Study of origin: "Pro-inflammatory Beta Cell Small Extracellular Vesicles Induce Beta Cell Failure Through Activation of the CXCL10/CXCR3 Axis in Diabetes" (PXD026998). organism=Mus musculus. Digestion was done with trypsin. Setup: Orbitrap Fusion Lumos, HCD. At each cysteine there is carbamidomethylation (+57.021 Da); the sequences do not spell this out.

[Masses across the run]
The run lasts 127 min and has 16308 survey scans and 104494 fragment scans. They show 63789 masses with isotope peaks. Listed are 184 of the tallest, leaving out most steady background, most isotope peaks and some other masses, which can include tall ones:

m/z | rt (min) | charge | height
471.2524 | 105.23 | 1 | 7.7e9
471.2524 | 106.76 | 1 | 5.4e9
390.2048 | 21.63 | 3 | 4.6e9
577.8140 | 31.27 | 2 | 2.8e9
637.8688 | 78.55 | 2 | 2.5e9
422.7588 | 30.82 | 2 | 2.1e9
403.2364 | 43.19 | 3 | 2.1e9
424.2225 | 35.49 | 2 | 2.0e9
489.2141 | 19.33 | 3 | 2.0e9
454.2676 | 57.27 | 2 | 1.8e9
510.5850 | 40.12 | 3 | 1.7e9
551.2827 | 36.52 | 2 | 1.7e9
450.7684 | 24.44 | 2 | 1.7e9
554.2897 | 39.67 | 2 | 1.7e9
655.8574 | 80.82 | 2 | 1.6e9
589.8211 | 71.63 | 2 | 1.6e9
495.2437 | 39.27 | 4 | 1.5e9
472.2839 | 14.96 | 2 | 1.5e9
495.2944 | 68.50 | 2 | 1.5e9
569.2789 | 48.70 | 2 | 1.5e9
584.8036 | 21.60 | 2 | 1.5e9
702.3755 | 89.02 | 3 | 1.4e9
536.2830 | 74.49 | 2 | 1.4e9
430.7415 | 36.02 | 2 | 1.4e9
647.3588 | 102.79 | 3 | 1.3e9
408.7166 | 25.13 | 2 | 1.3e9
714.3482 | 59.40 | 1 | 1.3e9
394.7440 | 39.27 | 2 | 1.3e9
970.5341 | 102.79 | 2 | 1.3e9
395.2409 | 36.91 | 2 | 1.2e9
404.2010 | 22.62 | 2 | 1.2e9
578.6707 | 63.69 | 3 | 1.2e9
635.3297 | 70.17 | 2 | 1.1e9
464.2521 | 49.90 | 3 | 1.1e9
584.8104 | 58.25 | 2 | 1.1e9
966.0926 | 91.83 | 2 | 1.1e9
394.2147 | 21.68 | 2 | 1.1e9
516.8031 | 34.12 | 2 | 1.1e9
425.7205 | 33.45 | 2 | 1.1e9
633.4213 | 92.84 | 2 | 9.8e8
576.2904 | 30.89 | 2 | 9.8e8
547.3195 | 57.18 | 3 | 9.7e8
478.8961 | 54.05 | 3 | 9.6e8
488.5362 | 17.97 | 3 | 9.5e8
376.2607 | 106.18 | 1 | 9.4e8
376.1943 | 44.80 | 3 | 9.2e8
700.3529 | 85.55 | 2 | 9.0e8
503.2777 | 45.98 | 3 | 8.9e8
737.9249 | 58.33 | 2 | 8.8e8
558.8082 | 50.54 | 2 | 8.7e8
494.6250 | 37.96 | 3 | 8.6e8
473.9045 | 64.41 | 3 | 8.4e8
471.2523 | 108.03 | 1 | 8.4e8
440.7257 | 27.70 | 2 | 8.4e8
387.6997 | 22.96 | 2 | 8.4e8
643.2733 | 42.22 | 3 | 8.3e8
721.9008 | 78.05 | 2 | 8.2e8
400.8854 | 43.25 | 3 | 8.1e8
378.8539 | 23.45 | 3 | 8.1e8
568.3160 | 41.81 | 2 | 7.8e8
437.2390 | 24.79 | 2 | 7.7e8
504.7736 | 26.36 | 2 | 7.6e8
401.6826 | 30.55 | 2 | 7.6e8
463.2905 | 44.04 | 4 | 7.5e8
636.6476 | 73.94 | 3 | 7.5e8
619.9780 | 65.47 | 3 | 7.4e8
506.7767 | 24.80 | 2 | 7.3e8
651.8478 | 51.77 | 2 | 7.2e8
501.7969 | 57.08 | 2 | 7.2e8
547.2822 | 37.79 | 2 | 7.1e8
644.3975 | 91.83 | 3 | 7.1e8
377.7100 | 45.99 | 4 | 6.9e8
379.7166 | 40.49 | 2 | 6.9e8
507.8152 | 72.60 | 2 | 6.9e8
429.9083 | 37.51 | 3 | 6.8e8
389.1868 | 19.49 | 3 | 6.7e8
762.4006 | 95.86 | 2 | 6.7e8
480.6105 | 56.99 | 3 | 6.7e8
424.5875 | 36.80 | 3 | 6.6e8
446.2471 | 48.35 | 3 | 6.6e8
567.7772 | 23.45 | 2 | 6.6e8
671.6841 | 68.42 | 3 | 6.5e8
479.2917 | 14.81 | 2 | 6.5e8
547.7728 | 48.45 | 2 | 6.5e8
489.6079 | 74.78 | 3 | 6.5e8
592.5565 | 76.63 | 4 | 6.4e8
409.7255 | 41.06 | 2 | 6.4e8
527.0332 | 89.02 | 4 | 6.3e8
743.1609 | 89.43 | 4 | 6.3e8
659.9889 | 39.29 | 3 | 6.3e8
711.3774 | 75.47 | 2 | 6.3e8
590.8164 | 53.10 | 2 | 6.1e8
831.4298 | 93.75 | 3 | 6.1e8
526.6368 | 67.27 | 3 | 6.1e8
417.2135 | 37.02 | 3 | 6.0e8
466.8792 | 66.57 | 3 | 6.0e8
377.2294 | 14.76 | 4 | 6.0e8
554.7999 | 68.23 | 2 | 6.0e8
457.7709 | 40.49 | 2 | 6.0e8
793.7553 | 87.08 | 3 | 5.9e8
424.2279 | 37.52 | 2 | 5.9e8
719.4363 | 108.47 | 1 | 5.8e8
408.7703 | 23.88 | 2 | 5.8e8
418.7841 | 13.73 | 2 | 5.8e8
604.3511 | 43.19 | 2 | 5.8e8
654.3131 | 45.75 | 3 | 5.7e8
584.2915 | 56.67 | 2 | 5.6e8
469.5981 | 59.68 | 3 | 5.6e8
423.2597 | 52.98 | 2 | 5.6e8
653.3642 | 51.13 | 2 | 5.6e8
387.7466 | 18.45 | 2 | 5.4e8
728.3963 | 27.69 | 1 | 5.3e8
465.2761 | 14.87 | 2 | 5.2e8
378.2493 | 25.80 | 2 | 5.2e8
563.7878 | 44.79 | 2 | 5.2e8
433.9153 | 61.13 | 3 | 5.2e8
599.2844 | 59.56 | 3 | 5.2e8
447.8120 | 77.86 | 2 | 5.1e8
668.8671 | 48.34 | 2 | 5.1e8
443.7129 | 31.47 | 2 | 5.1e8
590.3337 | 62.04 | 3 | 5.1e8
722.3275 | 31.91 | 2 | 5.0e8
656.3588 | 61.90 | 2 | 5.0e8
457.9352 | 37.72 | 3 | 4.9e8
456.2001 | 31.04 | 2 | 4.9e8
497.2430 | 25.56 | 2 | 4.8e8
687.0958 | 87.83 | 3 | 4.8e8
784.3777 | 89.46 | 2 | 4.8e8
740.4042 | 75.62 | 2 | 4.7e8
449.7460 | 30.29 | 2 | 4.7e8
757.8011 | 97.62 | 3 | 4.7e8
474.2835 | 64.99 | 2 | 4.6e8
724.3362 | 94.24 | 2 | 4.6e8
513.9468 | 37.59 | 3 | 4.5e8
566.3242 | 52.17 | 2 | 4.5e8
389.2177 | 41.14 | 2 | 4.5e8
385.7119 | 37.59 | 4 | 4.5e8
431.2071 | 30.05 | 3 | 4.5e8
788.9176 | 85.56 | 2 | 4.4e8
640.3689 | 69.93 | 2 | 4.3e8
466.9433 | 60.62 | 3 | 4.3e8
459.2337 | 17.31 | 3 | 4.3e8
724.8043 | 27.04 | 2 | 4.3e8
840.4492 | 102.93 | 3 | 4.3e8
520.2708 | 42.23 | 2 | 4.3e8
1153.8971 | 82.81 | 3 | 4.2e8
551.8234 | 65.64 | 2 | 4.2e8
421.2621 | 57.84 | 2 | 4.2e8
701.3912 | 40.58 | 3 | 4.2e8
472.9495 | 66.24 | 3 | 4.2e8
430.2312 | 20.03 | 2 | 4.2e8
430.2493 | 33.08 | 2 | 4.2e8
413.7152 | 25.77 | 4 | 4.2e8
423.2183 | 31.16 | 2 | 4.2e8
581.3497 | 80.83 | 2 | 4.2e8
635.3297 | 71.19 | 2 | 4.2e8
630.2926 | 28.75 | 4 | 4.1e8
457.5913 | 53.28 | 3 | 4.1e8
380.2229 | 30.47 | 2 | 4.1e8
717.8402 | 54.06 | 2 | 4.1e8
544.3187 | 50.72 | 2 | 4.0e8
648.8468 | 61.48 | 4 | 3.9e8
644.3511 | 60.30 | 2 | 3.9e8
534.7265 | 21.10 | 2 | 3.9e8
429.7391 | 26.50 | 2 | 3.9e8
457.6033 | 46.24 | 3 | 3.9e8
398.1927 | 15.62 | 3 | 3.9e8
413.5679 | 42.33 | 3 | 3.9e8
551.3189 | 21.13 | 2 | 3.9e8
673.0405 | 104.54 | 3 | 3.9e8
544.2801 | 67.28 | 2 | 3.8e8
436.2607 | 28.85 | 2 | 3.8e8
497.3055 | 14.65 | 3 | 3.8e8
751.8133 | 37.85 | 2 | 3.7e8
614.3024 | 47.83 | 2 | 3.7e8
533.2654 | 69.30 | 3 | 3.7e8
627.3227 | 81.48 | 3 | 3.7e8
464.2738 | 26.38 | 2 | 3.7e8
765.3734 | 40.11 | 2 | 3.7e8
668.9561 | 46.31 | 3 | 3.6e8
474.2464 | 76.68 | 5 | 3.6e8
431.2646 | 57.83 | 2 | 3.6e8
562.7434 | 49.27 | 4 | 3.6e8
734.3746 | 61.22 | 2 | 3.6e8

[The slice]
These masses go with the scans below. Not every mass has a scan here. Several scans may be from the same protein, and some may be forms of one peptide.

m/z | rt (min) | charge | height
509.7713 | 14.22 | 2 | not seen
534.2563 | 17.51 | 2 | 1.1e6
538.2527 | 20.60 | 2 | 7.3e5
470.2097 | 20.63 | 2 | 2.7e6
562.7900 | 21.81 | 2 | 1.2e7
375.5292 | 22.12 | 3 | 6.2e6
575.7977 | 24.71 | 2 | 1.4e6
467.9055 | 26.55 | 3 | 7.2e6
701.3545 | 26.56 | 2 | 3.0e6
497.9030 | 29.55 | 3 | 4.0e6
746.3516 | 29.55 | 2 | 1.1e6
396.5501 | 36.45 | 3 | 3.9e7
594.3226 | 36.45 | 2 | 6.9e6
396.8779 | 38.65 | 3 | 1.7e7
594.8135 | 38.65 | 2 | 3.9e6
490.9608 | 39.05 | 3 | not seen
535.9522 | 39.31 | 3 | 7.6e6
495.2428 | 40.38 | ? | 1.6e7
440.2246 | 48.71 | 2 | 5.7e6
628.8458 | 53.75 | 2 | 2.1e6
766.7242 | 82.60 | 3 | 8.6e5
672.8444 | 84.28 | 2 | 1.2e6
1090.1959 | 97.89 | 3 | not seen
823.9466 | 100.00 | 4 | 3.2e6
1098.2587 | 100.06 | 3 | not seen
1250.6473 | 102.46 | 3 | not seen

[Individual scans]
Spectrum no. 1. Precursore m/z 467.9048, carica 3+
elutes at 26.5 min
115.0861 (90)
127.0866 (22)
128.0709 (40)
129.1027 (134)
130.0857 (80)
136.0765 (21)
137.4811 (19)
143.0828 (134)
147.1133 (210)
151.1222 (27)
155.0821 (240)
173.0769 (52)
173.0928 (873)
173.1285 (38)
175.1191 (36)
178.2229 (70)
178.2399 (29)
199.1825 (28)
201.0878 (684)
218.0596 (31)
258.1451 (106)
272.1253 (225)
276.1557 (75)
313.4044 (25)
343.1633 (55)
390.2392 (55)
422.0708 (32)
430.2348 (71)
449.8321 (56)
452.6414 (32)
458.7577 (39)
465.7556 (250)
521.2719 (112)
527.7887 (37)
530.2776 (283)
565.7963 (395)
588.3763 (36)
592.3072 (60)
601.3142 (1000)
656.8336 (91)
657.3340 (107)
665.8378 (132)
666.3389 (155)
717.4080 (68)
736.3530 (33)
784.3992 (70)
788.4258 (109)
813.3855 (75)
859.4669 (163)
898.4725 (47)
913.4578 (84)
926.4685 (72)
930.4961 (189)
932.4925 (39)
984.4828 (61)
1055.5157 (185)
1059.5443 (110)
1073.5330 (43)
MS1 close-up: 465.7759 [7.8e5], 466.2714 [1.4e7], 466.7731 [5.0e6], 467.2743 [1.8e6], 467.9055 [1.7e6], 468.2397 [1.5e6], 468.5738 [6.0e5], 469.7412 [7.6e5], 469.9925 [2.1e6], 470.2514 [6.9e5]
Peak annotations: 147.1133 y1; 276.1557 y2; 788.4258 y6; 859.4669 y7; 430.2348 y7²⁺; 930.4961 y8; 465.7556 y8²⁺; 1059.5443 y9; 530.2776 y9²⁺; 565.7963 y10²⁺; 601.3142 y11²⁺; 665.8378 y12²⁺; 201.0878 b2; 272.1253 b3; 343.1633 b4; 129.1027 y1-H2O; 130.0857 y1-NH3; 258.1451 y2-H2O; 521.2719 y9-H2O²⁺; 592.3072 y11-H2O²⁺; 656.8336 y12-H2O²⁺; 173.0928 a2; 115.0861 internal AA-CO; 143.0828 internal AA; 657.3340 y12-H2O²⁺+i; 666.3389 y12²⁺+i
Peptide call: AEAAEAANRELEK (secure, 99%)
From: Guanylate-binding protein 2 (Gbp2, Q9Z0E6)

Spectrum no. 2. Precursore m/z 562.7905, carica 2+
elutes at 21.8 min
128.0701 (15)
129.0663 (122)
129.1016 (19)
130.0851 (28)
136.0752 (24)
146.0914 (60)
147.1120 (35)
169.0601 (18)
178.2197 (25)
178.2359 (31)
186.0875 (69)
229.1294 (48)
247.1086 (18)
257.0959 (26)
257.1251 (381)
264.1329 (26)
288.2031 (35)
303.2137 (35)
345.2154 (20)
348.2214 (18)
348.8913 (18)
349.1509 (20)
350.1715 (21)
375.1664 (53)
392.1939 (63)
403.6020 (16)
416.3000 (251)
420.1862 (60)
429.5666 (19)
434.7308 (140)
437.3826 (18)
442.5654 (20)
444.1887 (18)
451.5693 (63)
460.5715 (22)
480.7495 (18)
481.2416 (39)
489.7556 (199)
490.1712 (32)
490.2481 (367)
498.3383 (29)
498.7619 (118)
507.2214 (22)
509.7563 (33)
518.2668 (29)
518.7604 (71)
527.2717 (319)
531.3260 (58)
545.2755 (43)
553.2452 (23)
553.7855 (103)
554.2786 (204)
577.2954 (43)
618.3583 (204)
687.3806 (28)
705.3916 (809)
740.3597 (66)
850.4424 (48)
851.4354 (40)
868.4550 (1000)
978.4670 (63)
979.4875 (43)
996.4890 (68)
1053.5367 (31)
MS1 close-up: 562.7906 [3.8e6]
Peak annotations: 147.1120 y1; 303.2137 y2; 416.3000 y3; 531.3260 y4; 618.3583 y5; 705.3916 y6; 868.4550 y7; 434.7308 y7²⁺; 498.7619 y8²⁺; 1053.5367 y9; 527.2717 y9²⁺; 129.0663 b2; 257.1251 b3; 420.1862 b4; 507.2214 b5; 978.4670 b9; 129.1016 y1-H2O; 130.0851 y1-NH3; 687.3806 y6-H2O; 850.4424 y7-H2O; 851.4354 y7-NH3; 979.4875 y8-NH3; 489.7556 y8-H2O²⁺; 490.2481 y8-NH3²⁺; 518.2668 y9-H2O²⁺; 518.7604 y9-NH3²⁺; 229.1294 a3; 392.1939 a4; 553.7855 precursor-H2O²⁺; 554.2786 precursor-NH3²⁺; 186.0875 internal GQ; 349.1509 internal GQY; 136.0752 immonium Y
Peptide call: AGQYSSDLRK (secure, 99%)

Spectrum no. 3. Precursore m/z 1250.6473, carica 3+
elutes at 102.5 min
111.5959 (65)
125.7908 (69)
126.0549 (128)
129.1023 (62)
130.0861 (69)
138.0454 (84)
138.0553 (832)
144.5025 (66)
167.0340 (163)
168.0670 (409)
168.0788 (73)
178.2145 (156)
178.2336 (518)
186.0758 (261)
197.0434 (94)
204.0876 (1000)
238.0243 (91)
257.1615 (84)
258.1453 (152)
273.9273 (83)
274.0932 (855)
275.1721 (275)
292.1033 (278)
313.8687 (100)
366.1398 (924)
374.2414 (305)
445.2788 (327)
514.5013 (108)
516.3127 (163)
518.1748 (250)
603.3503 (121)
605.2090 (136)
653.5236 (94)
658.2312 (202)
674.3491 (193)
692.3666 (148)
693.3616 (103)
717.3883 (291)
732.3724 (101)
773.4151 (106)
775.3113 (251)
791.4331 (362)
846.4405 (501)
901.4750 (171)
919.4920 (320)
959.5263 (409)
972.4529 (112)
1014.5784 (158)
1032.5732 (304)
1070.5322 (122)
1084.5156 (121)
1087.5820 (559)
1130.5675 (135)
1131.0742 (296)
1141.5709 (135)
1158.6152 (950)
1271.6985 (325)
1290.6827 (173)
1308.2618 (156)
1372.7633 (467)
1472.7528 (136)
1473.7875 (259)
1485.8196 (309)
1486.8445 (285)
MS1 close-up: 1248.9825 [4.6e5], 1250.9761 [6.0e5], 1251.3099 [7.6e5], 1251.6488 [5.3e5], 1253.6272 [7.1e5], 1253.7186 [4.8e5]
Peak annotations: 275.1721 y2; 374.2414 y3; 445.2788 y4; 516.3127 y5; 603.3503 y6; 717.3883 y7; 846.4405 y8; 959.5263 y9; 1087.5820 y10; 1158.6152 y11; 1271.6985 y12; 1372.7633 y13; 1485.8196 y14; 1130.5675 y21²⁺; 692.3666 b6; 791.4331 b7; 919.4920 b9; 1032.5732 b10; 1290.6827 b13; 129.1023 y1-H2O; 130.0861 y1-NH3; 257.1615 y2-H2O; 258.1453 y2-NH3; 1070.5322 y10-NH3; 1141.5709 y11-NH3; 674.3491 b6-H2O; 773.4151 b7-H2O; 901.4750 b9-H2O; 1014.5784 b10-H2O; 1472.7528 b15-H2O; 1473.7875 b15-NH3; 518.1748 internal PCME; 605.2090 internal PCMES; 1131.0742 y21²⁺+i
Peptide call: SLVQTYVGAISNGSLPCMESAVLTLAQIENSAAVQK (secure, 99%)
From: Guanylate-binding protein 2 (Gbp2, Q9Z0E6)

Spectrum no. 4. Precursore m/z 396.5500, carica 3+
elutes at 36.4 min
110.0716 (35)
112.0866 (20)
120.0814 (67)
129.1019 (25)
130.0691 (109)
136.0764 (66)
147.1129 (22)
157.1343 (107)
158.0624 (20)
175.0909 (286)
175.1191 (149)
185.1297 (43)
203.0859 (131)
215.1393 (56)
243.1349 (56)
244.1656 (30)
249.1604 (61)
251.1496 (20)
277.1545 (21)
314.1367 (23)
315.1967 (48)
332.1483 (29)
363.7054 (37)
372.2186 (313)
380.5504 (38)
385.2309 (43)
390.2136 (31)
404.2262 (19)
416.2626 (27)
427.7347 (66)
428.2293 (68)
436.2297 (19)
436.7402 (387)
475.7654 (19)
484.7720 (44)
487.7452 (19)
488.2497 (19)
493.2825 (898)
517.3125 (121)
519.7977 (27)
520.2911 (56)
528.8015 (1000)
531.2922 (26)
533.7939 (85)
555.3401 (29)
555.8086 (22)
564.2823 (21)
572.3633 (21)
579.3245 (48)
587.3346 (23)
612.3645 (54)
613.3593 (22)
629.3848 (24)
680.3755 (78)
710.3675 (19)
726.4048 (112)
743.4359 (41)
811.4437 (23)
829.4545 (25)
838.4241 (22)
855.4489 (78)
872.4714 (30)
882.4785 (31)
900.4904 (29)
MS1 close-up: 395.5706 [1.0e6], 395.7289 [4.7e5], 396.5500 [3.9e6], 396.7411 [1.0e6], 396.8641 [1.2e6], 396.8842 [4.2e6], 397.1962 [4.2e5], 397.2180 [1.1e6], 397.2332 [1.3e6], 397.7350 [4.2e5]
Peak annotations: 175.1191 y1; 572.3633 y5; 629.3848 y6; 315.1967 y6²⁺; 743.4359 y7; 372.2186 y7²⁺; 872.4714 y8; 436.7402 y8²⁺; 493.2825 y9²⁺; 528.8015 y10²⁺; 203.0859 b2; 385.2309 y3-NH3; 555.3401 y5-NH3; 612.3645 y6-NH3; 726.4048 y7-NH3; 363.7054 y7-NH3²⁺; 855.4489 y8-NH3; 427.7347 y8-H2O²⁺; 428.2293 y8-NH3²⁺; 484.7720 y9-NH3²⁺; 519.7977 y10-H2O²⁺; 520.2911 y10-NH3²⁺; 175.0909 a2; 157.1343 internal AL-CO; 185.1297 internal AL; 215.1393 internal LE-CO; 243.1349 internal LE; 112.0866 immonium R-NH3
Peptide call: MALENGGLARR (secure, 99%)

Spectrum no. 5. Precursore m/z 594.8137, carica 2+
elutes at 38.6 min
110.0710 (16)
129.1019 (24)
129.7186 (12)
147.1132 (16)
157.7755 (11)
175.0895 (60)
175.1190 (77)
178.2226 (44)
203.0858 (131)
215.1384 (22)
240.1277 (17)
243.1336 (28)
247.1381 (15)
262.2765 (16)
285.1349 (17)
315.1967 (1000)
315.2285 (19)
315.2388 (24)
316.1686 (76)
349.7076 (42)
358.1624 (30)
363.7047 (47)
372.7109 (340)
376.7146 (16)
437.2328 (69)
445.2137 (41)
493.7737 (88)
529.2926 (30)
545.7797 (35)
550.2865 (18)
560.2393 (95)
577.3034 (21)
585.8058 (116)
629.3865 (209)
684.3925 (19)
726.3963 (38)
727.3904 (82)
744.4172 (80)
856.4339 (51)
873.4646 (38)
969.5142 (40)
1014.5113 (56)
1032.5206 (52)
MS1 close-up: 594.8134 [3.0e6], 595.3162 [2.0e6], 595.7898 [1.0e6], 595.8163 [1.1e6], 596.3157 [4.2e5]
Against scan 4, the neutral mass is about 0.98 Da heavier. The peaks in common include that scan's b2, y1, y6 and y6²⁺. Moved by the same mass, divided by the ion's charge: scan 4's y7 to 744.4172, y7²⁺ to 372.7109, y8 to 873.4646, y8²⁺ to 437.2328, y9²⁺ to 493.7737.
Peak annotations: 175.1190 y1; 629.3865 y6; 315.1967 y6²⁺; 744.4172 y7; 372.7109 y7²⁺; 873.4646 y8; 437.2328 y8²⁺; 493.7737 y9²⁺; 529.2926 y10²⁺; 203.0858 b2; 316.1686 b3; 445.2137 b4; 560.2393 b5; 1014.5113 b10; 727.3904 y7-NH3; 856.4339 y8-NH3; 969.5142 y9-NH3; 175.0895 a2; 585.8058 precursor-H2O²⁺; 215.1384 internal LE-CO; 243.1336 internal LE; 358.1624 internal LEN(+0.98)
Peptide call: MALEN(+0.98)GGLARR (secure, 99%)

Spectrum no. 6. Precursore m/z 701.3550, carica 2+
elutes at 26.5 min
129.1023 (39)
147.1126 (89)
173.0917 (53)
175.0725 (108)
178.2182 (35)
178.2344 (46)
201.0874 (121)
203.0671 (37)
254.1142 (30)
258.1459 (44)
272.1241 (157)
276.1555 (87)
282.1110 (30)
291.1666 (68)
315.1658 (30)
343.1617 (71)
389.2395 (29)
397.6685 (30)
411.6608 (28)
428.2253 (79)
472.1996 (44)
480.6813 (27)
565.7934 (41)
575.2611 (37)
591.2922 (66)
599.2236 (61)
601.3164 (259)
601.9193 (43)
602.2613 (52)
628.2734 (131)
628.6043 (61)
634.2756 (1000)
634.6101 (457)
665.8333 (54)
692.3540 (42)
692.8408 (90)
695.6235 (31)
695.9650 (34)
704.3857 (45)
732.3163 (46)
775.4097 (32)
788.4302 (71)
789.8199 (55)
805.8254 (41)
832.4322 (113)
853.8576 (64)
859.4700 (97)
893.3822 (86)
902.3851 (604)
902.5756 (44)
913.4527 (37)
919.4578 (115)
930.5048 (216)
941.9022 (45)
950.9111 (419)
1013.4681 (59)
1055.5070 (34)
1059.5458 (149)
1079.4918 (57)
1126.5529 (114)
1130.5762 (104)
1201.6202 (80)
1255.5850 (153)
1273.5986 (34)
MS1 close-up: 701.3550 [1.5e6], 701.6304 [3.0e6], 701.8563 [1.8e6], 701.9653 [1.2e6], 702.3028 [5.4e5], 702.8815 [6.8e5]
The same neutral mass as scan 1, in a different charge state and at about the same time. Recurring here: that scan's y2, y6, y7, y8, y9, y10²⁺, y11²⁺ and y12²⁺.
Peak annotations: 147.1126 y1; 276.1555 y2; 389.2395 y3; 788.4302 y6; 859.4700 y7; 930.5048 y8; 1059.5458 y9; 1130.5762 y10; 565.7934 y10²⁺; 1201.6202 y11; 601.3164 y11²⁺; 665.8333 y12²⁺; 201.0874 b2; 272.1241 b3; 343.1617 b4; 472.1996 b5; 1013.4681 b10; 1126.5529 b11; 1255.5850 b12; 129.1023 y1-H2O; 258.1459 y2-H2O; 254.1142 b3-H2O; 173.0917 a2; 315.1658 a4; 692.3540 precursor-H2O²⁺; 692.8408 precursor-NH3²⁺
Peptide call: AEAAEAANRELEK (secure, 99%)
From: Guanylate-binding protein 2 (Gbp2, Q9Z0E6)

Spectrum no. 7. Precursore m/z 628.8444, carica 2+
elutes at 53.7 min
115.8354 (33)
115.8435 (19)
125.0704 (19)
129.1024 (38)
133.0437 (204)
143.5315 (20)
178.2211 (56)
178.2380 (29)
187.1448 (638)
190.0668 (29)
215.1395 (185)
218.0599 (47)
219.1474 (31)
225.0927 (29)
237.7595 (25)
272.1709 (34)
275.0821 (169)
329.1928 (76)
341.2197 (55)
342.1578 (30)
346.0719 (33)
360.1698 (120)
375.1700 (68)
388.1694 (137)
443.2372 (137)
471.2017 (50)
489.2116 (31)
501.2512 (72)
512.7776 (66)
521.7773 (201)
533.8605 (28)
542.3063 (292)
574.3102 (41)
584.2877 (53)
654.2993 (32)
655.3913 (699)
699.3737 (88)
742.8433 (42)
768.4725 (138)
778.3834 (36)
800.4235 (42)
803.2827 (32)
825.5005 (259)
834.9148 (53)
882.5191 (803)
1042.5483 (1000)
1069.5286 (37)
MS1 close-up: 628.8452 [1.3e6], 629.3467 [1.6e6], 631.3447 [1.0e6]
Peak annotations: 272.1709 y2; 329.1928 y3; 443.2372 y4; 542.3063 y5; 655.3913 y6; 768.4725 y7; 825.5005 y8; 882.5191 y9; 1042.5483 y10; 521.7773 y10²⁺; 215.1395 b2; 375.1700 b3; 489.2116 b5; 471.2017 b5-H2O; 584.2877 b6-H2O; 187.1448 a2; 190.0668 internal CG-CO; 218.0599 internal CG; 275.0821 internal CGG; 341.2197 internal GGII; 133.0437 immonium C(cam)
Peptide call: TLCGGIIVNGPR (secure, 99%)
From: Guanylate-binding protein 2 (Gbp2, Q9Z0E6)

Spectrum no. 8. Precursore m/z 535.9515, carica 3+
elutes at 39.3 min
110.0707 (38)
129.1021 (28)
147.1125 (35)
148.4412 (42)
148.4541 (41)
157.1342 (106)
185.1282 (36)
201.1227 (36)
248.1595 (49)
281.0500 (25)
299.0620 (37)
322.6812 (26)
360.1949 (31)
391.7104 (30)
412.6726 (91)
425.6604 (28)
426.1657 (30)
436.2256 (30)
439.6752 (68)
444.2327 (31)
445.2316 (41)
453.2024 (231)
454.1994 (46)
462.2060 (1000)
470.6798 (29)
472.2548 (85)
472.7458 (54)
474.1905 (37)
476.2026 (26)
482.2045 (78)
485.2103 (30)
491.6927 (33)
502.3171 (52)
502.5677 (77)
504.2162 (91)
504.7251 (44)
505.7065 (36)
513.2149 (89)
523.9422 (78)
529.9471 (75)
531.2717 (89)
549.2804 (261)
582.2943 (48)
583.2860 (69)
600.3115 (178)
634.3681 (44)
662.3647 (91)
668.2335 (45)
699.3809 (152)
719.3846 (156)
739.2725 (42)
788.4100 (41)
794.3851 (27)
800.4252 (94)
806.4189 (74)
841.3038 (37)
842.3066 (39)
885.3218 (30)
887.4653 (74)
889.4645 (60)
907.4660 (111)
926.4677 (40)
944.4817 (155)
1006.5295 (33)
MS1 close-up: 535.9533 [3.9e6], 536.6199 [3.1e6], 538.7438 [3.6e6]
Peak annotations: 147.1125 y1; 248.1595 y2; 472.2548 y4; 600.3115 y5; 699.3809 y6; 800.4252 y7; 887.4653 y8; 444.2327 y8²⁺; 944.4817 y9; 472.7458 y9²⁺; 549.2804 b5; 662.3647 b6; 719.3846 b7; 360.1949 b7²⁺; 806.4189 b8; 907.4660 b9; 1006.5295 b10; 129.1021 y1-H2O; 582.2943 y5-H2O; 583.2860 y5-NH3; 391.7104 y7-H2O²⁺; 926.4677 y9-H2O; 531.2717 b5-H2O; 322.6812 b6-H2O²⁺; 788.4100 b8-H2O; 889.4645 b9-H2O; 445.2316 b9-H2O²⁺; 634.3681 a6; 529.9471 precursor-H2O³⁺; 201.1227 internal SL; 110.0707 immonium H
Peptide call: RTGFSLGSTVQSHTK (secure, 99%)
From: Guanylate-binding protein 2 (Gbp2, Q9Z0E6) (or a close relative)

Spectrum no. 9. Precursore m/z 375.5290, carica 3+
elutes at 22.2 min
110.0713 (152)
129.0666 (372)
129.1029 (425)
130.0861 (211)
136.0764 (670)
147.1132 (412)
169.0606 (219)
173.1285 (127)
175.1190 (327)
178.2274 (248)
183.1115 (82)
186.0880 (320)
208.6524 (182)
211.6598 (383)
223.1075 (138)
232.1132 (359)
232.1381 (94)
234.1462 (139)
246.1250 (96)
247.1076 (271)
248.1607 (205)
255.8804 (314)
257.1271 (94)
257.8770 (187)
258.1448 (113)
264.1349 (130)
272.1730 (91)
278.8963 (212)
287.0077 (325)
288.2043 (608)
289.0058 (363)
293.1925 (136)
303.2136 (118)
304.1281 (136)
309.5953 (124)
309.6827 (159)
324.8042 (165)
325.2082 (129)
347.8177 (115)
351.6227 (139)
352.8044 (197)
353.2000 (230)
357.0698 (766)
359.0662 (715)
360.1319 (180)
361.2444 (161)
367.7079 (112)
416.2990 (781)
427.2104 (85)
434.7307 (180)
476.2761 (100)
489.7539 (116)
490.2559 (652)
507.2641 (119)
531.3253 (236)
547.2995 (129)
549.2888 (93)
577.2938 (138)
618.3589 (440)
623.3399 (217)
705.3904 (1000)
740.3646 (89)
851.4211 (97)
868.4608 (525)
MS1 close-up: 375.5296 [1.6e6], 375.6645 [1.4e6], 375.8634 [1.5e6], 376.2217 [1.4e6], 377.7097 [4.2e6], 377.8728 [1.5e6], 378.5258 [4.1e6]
Same neutral mass as scan 2, at another charge and at about the same time. Shared peaks include scan 2's y1, y2, y3, y4, y5, y6, y7 and y7²⁺.
Peak annotations: 147.1132 y1; 303.2136 y2; 416.2990 y3; 208.6524 y3²⁺; 531.3253 y4; 618.3589 y5; 309.6827 y5²⁺; 705.3904 y6; 353.2000 y6²⁺; 868.4608 y7; 434.7307 y7²⁺; 129.0666 b2; 257.1271 b3; 129.1029 y1-H2O; 130.0861 y1-NH3; 851.4211 y7-NH3; 489.7539 y8-H2O²⁺; 136.0764 immonium Y
Peptide call: AGQYSSDLRK (secure, 99%)

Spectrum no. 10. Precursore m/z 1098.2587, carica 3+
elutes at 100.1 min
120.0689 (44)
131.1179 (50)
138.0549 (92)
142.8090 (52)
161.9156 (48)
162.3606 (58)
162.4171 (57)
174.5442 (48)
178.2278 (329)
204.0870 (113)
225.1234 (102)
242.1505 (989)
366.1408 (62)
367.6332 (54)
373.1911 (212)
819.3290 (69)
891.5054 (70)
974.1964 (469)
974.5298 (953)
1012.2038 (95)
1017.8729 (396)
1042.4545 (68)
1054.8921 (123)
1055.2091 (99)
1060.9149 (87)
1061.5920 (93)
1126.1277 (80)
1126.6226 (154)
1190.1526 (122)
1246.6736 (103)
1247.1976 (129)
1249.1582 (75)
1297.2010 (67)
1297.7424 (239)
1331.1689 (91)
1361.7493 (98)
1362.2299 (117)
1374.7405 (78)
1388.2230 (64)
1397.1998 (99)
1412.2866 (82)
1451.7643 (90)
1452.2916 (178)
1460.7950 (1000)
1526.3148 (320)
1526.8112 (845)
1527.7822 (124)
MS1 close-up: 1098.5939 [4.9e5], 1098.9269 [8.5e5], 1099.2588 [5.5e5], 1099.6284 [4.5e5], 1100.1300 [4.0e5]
Peak annotations: 1374.7405 y12; 1061.5920 y18²⁺; 1126.1277 y19²⁺; 1190.1526 y20²⁺; 1246.6736 y21²⁺; 1297.2010 y22²⁺; 1361.7493 y23²⁺; 1412.2866 y24²⁺; 1460.7950 y25²⁺; 974.1964 y25³⁺; 1526.3148 y26²⁺; 1017.8729 y26³⁺; 242.1505 b2; 373.1911 b3; 1451.7643 y25-H2O²⁺; 1452.2916 y25-NH3²⁺; 225.1234 b2-NH3; 974.5298 y25³⁺+i; 1126.6226 y19²⁺+i; 1526.8112 y26²⁺+i
Peptide call: IQMPTETLQELLDLHRPIESEAIEVFLK (probable, 90%)
From: Guanylate-binding protein 2 (Gbp2, Q9Z0E6)

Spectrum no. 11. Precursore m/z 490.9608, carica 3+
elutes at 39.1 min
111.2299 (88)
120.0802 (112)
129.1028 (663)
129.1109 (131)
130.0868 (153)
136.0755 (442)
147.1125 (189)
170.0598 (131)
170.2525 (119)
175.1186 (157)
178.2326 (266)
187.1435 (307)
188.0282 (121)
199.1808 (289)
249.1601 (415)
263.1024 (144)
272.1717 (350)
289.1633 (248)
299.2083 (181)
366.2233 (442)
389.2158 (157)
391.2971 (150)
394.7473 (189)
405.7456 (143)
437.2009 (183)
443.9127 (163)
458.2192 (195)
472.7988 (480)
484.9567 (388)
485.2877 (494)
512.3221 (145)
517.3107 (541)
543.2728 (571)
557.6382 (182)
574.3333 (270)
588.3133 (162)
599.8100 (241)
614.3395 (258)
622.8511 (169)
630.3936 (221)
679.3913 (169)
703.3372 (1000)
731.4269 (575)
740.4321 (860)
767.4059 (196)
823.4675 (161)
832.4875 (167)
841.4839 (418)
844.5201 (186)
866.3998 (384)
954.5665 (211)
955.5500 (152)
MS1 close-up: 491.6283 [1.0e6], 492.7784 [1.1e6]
Peak annotations: 147.1125 y1; 389.2158 y3; 517.3107 y4; 630.3936 y5; 731.4269 y6; 366.2233 y6²⁺; 622.8511 y10²⁺; 679.3913 y11²⁺; 512.3221 b4; 740.4321 b6; 841.4839 b7; 954.5665 b8; 129.1028 y1-H2O; 130.0868 y1-NH3; 614.3395 y10-NH3²⁺; 823.4675 b7-H2O; 199.1808 a2; 484.9567 precursor-H2O³⁺; 485.2877 precursor-NH3³⁺
Peptide call: LIREIDTLKQNK (secure, 99%)
From: Guanylate-binding protein 2 (Gbp2, Q9Z0E6)

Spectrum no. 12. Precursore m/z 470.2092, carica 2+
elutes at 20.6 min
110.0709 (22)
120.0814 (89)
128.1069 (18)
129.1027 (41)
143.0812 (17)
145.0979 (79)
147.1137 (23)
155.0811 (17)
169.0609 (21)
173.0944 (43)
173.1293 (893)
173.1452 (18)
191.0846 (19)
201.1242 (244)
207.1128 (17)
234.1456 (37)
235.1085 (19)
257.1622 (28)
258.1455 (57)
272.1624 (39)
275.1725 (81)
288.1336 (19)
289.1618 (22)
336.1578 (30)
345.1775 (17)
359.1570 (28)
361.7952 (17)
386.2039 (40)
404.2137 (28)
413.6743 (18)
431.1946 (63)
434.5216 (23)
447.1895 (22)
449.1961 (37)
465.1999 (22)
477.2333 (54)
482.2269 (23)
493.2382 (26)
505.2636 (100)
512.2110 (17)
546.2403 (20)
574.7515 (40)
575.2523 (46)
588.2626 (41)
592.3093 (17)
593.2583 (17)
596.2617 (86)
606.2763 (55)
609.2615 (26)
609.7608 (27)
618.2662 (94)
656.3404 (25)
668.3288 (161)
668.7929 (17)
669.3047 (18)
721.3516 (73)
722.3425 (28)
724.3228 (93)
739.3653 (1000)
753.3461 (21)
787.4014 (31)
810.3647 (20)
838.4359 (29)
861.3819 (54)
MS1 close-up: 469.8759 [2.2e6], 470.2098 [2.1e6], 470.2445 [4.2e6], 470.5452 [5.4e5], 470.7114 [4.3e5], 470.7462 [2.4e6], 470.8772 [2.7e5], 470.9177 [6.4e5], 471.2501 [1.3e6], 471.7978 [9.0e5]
Peak annotations: 147.1137 y1; 234.1456 y2; 477.2333 y4; 606.2763 y5; 753.3461 y6; 810.3647 y7; 129.1027 y1-H2O; 345.1775 y3-H2O; 588.2626 y5-H2O; 169.0609 b2-H2O; 120.0814 immonium F
Peptide call: EGFENESK (probable, 90%)
From: Guanylate-binding protein 2 (Gbp2, Q9Z0E6)
Likely also present: TVAYTEQK [z=2] - 201.1242 b2; 272.1624 b3; 275.1725 y2; 404.2137 y3; 505.2636 y4; 668.3288 y5; 739.3653 y6; 838.4359 y7

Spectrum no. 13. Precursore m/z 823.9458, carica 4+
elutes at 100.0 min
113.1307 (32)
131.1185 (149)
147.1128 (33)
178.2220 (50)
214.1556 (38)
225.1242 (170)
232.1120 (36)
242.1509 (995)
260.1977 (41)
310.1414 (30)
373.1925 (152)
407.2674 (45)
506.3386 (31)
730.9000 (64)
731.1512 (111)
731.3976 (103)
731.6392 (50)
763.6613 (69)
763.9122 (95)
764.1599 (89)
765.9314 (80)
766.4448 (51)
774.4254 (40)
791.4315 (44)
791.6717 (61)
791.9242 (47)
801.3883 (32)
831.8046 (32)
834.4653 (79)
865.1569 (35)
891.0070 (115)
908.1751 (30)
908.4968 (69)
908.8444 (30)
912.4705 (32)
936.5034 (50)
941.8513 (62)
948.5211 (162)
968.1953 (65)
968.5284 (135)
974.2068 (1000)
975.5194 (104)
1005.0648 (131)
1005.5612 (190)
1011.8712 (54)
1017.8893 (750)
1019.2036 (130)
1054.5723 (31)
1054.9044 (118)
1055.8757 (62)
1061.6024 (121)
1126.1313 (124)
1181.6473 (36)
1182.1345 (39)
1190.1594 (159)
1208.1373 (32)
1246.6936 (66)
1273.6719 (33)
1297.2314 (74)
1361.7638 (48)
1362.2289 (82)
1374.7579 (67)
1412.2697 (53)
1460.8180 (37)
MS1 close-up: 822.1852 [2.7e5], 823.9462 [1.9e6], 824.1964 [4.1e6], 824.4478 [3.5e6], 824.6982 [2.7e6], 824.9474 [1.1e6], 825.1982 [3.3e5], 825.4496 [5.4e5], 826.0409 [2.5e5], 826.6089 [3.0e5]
The same neutral mass as scan 10, at another charge and at about the same time. The peaks in common include that scan's y19²⁺, y20²⁺, y21²⁺, y23²⁺, y24²⁺, y25²⁺, y25³⁺ and y26³⁺.
Peak annotations: 147.1128 y1; 260.1977 y2; 407.2674 y3; 506.3386 y4; 1374.7579 y12; 765.9314 y13²⁺; 834.4653 y14²⁺; 891.0070 y15²⁺; 948.5211 y16²⁺; 1005.0648 y17²⁺; 1061.6024 y18²⁺; 1126.1313 y19²⁺; 1190.1594 y20²⁺; 1246.6936 y21²⁺; 1297.2314 y22²⁺; 865.1569 y22³⁺; 1361.7638 y23²⁺; 908.1751 y23³⁺; 1412.2697 y24²⁺; 941.8513 y24³⁺; 1460.8180 y25²⁺; 974.2068 y25³⁺; 730.9000 y25⁴⁺; 1017.8893 y26³⁺; 763.6613 y26⁴⁺; 242.1509 b2; 373.1925 b3; 801.3883 b7; 1011.8712 b26³⁺; 1181.6473 y20-NH3²⁺; 225.1242 b2-NH3; 214.1556 a2; 731.1512 y25⁴⁺+i; 731.3976 y25⁴⁺+2i; 763.9122 y26⁴⁺+i; 764.1599 y26⁴⁺+2i; 1005.5612 y17²⁺+i
Peptide call: IQMPTETLQELLDLHRPIESEAIEVFLK (secure, 99%)
From: Guanylate-binding protein 2 (Gbp2, Q9Z0E6)

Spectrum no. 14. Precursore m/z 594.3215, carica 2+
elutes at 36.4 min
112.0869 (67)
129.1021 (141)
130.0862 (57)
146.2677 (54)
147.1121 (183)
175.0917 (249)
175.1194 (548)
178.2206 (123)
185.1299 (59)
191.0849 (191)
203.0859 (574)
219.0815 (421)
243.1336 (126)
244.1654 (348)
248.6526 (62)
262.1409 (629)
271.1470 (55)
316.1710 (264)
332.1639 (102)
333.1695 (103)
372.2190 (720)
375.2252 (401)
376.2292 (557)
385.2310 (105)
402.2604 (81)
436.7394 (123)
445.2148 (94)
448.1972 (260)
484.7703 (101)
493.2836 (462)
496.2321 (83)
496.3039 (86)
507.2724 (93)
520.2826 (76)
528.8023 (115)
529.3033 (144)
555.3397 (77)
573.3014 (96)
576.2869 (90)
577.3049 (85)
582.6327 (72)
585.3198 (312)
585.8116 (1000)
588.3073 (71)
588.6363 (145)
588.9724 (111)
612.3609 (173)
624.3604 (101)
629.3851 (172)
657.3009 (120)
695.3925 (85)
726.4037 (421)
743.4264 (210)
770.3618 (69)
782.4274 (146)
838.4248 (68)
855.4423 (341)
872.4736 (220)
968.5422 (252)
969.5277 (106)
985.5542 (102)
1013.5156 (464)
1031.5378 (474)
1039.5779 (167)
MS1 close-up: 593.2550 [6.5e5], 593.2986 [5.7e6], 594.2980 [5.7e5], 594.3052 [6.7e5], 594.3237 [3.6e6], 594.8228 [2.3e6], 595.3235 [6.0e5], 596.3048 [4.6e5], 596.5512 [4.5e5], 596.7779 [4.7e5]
Same neutral mass as scan 4, at another charge and at about the same time. Shared peaks include scan 4's y1, y6, y7, y7²⁺, y8, y8²⁺, y9²⁺ and y10²⁺.
Peak annotations: 175.1194 y1; 402.2604 y3; 629.3851 y6; 743.4264 y7; 372.2190 y7²⁺; 872.4736 y8; 436.7394 y8²⁺; 985.5542 y9; 493.2836 y9²⁺; 528.8023 y10²⁺; 203.0859 b2; 316.1710 b3; 445.2148 b4; 1013.5156 b10; 507.2724 b10²⁺; 385.2310 y3-NH3; 555.3397 y5-NH3; 612.3609 y6-NH3; 726.4037 y7-NH3; 855.4423 y8-NH3; 968.5422 y9-NH3; 484.7703 y9-NH3²⁺; 1039.5779 y10-NH3; 520.2826 y10-NH3²⁺; 175.0917 a2; 585.3198 precursor-H2O²⁺; 585.8116 precursor-NH3²⁺; 185.1299 internal AL; 243.1336 internal LE; 112.0869 immonium R-NH3; 529.3033 y10²⁺+i
Peptide call: MALENGGLARR (secure, 99%)

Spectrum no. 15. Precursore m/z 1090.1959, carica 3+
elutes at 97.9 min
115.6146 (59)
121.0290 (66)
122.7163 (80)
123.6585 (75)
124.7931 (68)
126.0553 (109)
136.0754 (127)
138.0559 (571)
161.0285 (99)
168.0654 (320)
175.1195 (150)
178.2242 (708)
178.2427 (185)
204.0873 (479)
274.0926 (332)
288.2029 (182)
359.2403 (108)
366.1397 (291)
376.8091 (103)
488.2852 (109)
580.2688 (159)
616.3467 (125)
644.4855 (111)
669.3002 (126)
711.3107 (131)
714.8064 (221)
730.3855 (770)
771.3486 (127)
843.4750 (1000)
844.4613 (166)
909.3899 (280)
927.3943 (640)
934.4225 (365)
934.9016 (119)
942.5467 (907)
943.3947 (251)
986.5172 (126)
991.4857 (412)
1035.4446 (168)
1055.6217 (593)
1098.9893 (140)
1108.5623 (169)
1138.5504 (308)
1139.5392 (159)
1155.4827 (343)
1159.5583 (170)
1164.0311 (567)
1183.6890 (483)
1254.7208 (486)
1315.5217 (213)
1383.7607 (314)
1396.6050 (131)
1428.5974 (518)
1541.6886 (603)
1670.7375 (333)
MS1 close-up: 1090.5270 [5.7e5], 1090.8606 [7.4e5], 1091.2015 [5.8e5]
Peak annotations: 175.1195 y1; 288.2029 y2; 359.2403 y3; 488.2852 y4; 616.3467 y5; 730.3855 y6; 843.4750 y7; 942.5467 y8; 1055.6217 y9; 1183.6890 y10; 1254.7208 y11; 1383.7607 y12; 580.2688 b5; 711.3107 b6; 927.3943 b8; 1155.4827 b10; 1315.5217 b11; 1428.5974 b12; 714.8064 b12²⁺; 1541.6886 b13; 771.3486 b13²⁺; 1670.7375 b14; 943.3947 b16²⁺; 1164.0311 b20²⁺; 909.3899 b8-H2O; 934.4225 b16-H2O²⁺; 934.9016 b16-NH3²⁺
Peptide call: (+42.01)-ASEIHMSEPMCLIENTEAQLVINQEALR (secure, 99%)
From: Guanylate-binding protein 2 (Gbp2, Q9Z0E6) (or a close relative)

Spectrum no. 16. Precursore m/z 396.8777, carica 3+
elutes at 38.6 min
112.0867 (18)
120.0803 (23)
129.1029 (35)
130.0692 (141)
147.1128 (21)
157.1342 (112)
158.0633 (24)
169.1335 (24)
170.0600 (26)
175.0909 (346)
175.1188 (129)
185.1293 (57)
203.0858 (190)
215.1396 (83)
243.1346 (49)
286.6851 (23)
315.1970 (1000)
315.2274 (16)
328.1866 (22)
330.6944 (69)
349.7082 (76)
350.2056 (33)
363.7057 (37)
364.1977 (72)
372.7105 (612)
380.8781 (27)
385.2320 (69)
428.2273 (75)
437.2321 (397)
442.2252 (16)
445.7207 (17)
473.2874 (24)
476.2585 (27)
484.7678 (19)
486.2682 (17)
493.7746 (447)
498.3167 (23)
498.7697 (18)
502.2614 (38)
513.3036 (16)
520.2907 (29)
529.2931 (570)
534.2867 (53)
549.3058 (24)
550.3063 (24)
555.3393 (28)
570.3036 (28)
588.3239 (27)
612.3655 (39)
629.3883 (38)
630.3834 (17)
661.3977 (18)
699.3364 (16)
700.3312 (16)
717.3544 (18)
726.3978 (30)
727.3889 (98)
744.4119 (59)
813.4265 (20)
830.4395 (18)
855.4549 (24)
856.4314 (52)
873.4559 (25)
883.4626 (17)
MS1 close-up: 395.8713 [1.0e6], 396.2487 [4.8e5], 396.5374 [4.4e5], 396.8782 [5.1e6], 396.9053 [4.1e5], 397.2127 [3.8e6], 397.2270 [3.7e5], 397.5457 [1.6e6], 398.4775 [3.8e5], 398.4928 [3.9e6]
Same neutral mass as scan 5, in a different charge state and at about the same time. Recurring here: that scan's y6, y6²⁺, y7, y7²⁺, y8, y8²⁺, y9²⁺ and y10²⁺.
Peak annotations: 175.1188 y1; 286.6851 y5²⁺; 629.3883 y6; 315.1970 y6²⁺; 744.4119 y7; 372.7105 y7²⁺; 873.4559 y8; 437.2321 y8²⁺; 493.7746 y9²⁺; 529.2931 y10²⁺; 203.0858 b2; 385.2320 y3-NH3; 498.3167 y4-NH3; 555.3393 y5-NH3; 612.3655 y6-NH3; 727.3889 y7-NH3; 364.1977 y7-NH3²⁺; 856.4314 y8-NH3; 428.2273 y8-H2O²⁺; 484.7678 y9-H2O²⁺; 520.2907 y10-H2O²⁺; 175.0909 a2; 157.1342 internal AL-CO; 185.1293 internal AL; 215.1396 internal LE-CO; 243.1346 internal LE; 112.0867 immonium R-NH3
Peptide call: MALEN(+0.98)GGLARR (secure, 99%)

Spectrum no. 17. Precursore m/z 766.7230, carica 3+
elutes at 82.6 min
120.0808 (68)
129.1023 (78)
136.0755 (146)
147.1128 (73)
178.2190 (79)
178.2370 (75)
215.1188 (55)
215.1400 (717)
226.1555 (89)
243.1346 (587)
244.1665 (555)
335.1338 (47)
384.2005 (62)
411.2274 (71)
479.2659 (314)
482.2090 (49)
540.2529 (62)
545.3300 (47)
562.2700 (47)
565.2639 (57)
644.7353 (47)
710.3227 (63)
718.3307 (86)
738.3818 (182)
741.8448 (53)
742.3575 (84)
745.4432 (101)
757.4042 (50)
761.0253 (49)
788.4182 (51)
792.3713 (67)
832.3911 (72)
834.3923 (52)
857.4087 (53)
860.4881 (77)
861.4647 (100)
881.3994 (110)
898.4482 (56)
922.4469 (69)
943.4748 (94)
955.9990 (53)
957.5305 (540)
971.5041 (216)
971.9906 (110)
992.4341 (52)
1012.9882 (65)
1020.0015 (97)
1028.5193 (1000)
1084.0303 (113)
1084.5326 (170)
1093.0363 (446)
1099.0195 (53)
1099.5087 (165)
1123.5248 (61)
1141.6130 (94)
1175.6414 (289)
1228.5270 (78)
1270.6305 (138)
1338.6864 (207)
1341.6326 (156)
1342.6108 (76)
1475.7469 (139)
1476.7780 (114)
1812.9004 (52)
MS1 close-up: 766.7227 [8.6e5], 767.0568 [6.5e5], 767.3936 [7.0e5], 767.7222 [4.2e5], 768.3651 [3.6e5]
Peak annotations: 147.1128 y1; 244.1665 y2; 545.3300 y5; 745.4432 y7; 860.4881 y8; 957.5305 y9; 479.2659 y9²⁺; 1175.6414 y11; 1338.6864 y12; 1475.7469 y13; 738.3818 y13²⁺; 861.4647 y15²⁺; 971.5041 y17²⁺; 1028.5193 y18²⁺; 1093.0363 y19²⁺; 243.1346 b2; 1123.5248 b9; 562.2700 b9²⁺; 1341.6326 b11; 129.1023 y1-H2O; 226.1555 y2-H2O; 1020.0015 y18-NH3²⁺; 1084.0303 y19-H2O²⁺; 1084.5326 y19-NH3²⁺; 215.1400 a2; 335.1338 internal NGY; 482.2090 internal NGYF; 120.0808 immonium F; 136.0755 immonium Y
Peptide call: IENGYFVHYFAPDSLSTIPK (secure, 99%)

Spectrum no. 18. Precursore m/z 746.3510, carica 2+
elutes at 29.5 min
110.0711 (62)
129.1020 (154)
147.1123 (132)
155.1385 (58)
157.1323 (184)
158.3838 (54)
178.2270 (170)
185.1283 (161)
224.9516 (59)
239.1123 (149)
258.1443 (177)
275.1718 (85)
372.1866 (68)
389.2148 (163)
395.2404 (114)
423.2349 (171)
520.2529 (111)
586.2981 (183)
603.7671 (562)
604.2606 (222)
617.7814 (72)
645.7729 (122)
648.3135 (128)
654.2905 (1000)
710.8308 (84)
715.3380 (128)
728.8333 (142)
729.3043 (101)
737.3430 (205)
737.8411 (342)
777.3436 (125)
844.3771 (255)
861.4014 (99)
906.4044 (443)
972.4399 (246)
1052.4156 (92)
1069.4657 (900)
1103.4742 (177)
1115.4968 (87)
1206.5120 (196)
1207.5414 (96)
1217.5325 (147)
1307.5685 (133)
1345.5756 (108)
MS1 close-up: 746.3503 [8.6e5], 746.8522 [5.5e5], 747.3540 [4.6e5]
Peak annotations: 147.1123 y1; 275.1718 y2; 389.2148 y3; 520.2529 y4; 648.3135 y5; 777.3436 y6; 906.4044 y7; 1069.4657 y8; 1206.5120 y9; 603.7671 y9²⁺; 1307.5685 y10; 654.2905 y10²⁺; 710.8308 y11²⁺; 185.1283 b2; 423.2349 b4; 586.2981 b5; 715.3380 b6; 844.3771 b7; 972.4399 b8; 1103.4742 b9; 1217.5325 b10; 1345.5756 b11; 129.1020 y1-H2O; 258.1443 y2-NH3; 372.1866 y3-NH3; 1052.4156 y8-NH3; 645.7729 y10-NH3²⁺; 157.1323 a2; 395.2404 a4; 737.3430 precursor-H2O²⁺; 737.8411 precursor-NH3²⁺; 239.1123 internal TH; 110.0711 immonium H
Peptide call: AITHYEEQMNQK (secure, 99%)
From: Guanylate-binding protein 2 (Gbp2, Q9Z0E6)

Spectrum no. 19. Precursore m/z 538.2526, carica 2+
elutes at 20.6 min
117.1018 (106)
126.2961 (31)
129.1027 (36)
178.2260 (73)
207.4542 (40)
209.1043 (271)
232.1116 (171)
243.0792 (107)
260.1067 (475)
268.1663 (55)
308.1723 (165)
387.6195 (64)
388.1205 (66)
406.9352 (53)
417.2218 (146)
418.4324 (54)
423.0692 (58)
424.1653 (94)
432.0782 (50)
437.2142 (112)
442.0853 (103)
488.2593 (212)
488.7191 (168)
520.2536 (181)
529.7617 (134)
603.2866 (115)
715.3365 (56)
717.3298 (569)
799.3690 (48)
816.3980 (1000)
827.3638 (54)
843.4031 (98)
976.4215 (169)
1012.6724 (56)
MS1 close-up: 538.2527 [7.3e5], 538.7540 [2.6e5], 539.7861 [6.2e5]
Peak annotations: 417.2218 y4; 488.2593 y5; 603.2866 y6; 717.3298 y7; 816.3980 y8; 976.4215 y9; 488.7191 y9²⁺; 260.1067 b2; 799.3690 y8-NH3; 232.1116 a2
Peptide call: VCVNDAGGQR (secure, 99%)
From: Semaphorin-3G (Sema3g, Q4LFA9)

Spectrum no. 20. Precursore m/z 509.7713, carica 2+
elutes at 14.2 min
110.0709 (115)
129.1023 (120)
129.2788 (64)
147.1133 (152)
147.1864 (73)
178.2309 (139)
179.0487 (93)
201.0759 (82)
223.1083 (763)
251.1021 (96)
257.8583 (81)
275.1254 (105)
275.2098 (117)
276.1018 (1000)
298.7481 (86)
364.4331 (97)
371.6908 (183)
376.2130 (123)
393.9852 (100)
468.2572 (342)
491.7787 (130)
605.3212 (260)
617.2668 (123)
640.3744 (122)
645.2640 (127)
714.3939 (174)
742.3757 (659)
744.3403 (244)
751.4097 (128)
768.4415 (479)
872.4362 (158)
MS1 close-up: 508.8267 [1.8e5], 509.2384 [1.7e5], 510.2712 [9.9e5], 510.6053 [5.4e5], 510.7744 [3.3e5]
Peak annotations: 147.1133 y1; 275.2098 y2; 640.3744 y5; 768.4415 y6; 251.1021 b2; 645.2640 b5; 744.3403 b6; 872.4362 b7; 129.1023 y1-H2O; 751.4097 y6-NH3; 376.2130 y6-NH3²⁺; 223.1083 a2; 617.2668 a5; 110.0709 immonium H
Peptide call: SYQEHVKK (secure, 98%)
From: Guanylate-binding protein 2 (Gbp2, Q9Z0E6)

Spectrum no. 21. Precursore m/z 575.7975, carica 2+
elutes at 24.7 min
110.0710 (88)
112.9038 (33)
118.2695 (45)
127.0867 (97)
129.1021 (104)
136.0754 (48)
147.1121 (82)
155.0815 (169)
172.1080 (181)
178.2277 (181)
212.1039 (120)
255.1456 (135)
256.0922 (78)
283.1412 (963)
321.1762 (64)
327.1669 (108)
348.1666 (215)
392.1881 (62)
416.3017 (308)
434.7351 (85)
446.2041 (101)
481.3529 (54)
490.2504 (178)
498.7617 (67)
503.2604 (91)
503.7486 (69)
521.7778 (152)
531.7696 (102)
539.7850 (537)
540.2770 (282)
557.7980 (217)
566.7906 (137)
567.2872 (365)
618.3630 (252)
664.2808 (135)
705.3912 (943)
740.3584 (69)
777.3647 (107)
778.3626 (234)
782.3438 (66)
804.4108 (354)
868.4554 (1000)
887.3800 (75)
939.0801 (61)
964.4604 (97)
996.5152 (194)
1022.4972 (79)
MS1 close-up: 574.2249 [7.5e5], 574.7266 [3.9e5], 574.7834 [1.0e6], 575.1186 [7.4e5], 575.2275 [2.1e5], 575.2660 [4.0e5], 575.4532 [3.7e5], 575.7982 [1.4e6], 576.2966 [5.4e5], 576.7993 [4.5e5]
Relative to scan 2, the neutral mass is about 26.01 Da heavier. The peaks in common include that scan's y1, y3, y5, y6, y7, y7²⁺ and y8²⁺. Moved by the same mass: scan 2's b2 to 155.0815, b3 to 283.1412, b4 to 446.2041.
Peak annotations: 147.1121 y1; 416.3017 y3; 618.3630 y5; 705.3912 y6; 868.4554 y7; 434.7351 y7²⁺; 996.5152 y8; 498.7617 y8²⁺; 155.0815 b2; 283.1412 b3; 446.2041 b4; 129.1021 y1-H2O; 490.2504 y8-NH3²⁺; 127.0867 a2; 255.1456 a3; 566.7906 precursor-H2O²⁺; 567.2872 precursor-NH3²⁺; 136.0754 immonium Y
Peptide call: (+26.02)-AGQYSSDLRK (uncertain, 50%)

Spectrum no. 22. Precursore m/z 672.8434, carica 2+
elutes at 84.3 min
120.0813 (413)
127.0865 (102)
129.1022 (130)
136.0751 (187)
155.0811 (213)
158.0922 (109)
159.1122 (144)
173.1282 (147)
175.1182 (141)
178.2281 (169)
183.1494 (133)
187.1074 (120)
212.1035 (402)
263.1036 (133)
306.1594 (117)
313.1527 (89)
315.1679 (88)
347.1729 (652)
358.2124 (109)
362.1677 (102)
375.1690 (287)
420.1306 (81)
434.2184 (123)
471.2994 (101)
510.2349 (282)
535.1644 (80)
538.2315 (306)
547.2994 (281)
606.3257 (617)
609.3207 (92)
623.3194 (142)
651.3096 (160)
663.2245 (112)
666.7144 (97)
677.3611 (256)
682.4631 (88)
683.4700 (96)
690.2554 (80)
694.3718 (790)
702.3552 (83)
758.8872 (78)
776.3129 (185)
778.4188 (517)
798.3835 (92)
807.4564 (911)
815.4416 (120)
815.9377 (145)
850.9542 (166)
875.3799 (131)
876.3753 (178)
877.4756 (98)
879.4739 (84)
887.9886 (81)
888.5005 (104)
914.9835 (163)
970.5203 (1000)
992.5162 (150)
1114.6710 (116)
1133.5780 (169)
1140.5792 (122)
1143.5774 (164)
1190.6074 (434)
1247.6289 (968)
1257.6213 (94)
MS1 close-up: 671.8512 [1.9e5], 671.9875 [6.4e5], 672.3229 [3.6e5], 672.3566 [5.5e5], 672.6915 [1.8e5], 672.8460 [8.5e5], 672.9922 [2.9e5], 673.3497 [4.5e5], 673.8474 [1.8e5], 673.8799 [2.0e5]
Peak annotations: 175.1182 y1; 306.1594 y2; 434.2184 y3; 547.2994 y4; 694.3718 y5; 807.4564 y6; 970.5203 y7; 1133.5780 y8; 1190.6074 y9; 1247.6289 y10; 155.0811 b2; 212.1035 b3; 375.1690 b4; 538.2315 b5; 651.3096 b6; 798.3835 b7; 158.0922 y1-NH3; 127.0865 a2; 347.1729 a4; 510.2349 a5; 623.3194 a6; 120.0813 immonium F; 136.0751 immonium Y
Peptide call: PGGYYLFLQMR (secure, 99%)
From: Guanylate-binding protein 2 (Gbp2, Q9Z0E6)

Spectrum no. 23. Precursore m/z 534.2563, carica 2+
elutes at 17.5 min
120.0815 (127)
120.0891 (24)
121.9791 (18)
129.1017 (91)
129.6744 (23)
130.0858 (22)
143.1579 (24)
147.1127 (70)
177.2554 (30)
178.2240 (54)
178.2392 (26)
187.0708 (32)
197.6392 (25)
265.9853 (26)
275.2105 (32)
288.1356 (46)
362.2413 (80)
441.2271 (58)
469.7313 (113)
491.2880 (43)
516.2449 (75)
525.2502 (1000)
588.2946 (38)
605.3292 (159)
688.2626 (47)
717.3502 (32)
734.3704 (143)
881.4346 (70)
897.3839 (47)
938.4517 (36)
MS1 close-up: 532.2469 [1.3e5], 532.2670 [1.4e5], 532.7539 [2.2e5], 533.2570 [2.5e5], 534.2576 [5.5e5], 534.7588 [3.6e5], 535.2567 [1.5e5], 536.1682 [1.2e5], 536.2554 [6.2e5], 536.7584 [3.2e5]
Relative to scan 12, the neutral mass is about 128.09 Da heavier. The peaks in common include scan 12's y1. Moved by the same mass: that scan's y2 to 362.2413 (y3 here), y4 to 605.3292 (y5 here), y5 to 734.3704 (y6 here), y6 to 881.4346 (y7 here), y7 to 938.4517 (y8 here).
Peak annotations: 147.1127 y1; 275.2105 y2; 362.2413 y3; 491.2880 y4; 605.3292 y5; 734.3704 y6; 881.4346 y7; 441.2271 y7²⁺; 938.4517 y8; 469.7313 y8²⁺; 187.0708 b2; 129.1017 y1-H2O; 130.0858 y1-NH3; 588.2946 y5-NH3; 717.3502 y6-NH3; 688.2626 b6-H2O; 525.2502 precursor-H2O²⁺; 120.0815 immonium F
Peptide call: EGFENESKK (secure, 99%)
From: Guanylate-binding protein 2 (Gbp2, Q9Z0E6)

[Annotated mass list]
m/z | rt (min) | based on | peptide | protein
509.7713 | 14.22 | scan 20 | SYQEHVKK | Gbp2
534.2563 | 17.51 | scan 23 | EGFENESKK | Gbp2
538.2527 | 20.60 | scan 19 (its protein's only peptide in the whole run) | VCVNDAGGQR | Sema3g (rests on one peptide)
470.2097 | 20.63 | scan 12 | EGFENESK | Gbp2
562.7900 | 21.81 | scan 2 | AGQYSSDLRK | -
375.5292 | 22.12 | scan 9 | AGQYSSDLRK | -
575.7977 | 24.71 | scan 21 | (+26.02)-AGQYSSDLRK (uncertain) | -
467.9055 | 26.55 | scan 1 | AEAAEAANRELEK | Gbp2
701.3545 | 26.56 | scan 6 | AEAAEAANRELEK | Gbp2
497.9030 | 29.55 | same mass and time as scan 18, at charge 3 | AITHYEEQMNQK | Gbp2
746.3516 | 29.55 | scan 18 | AITHYEEQMNQK | Gbp2
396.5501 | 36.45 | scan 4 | MALENGGLARR | -
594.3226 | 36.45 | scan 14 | MALENGGLARR | -
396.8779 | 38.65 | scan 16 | MALEN(+0.98)GGLARR | -
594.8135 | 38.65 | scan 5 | MALEN(+0.98)GGLARR | -
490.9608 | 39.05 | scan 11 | LIREIDTLKQNK | Gbp2
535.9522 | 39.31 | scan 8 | RTGFSLGSTVQSHTK | Gbp2 (or a close relative)
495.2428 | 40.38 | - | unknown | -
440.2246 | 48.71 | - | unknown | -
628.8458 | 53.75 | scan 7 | TLCGGIIVNGPR | Gbp2
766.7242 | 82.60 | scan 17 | IENGYFVHYFAPDSLSTIPK | -
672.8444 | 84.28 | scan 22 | PGGYYLFLQMR | Gbp2
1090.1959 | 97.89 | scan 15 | (+42.01)-ASEIHMSEPMCLIENTEAQLVINQEALR | Gbp2 (or a close relative)
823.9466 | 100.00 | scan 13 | IQMPTETLQELLDLHRPIESEAIEVFLK | Gbp2
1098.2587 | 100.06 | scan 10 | IQMPTETLQELLDLHRPIESEAIEVFLK | Gbp2
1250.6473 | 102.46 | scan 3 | SLVQTYVGAISNGSLPCMESAVLTLAQIENSAAVQK | Gbp2

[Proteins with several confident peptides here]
- Scans 1, 3, 6, 7, 8, 10, 11, 12, 13, 15, 18, 20, 22 and 23: 12 peptides of Guanylate-binding protein 2 (Gbp2, Q9Z0E6). These scans cover residues 2-29, 62-76, 279-290, 293-368, 428-438, 494-506, 521-528 and 561-581 of its 589 residues. 2 of the peptides could also come from a close relative.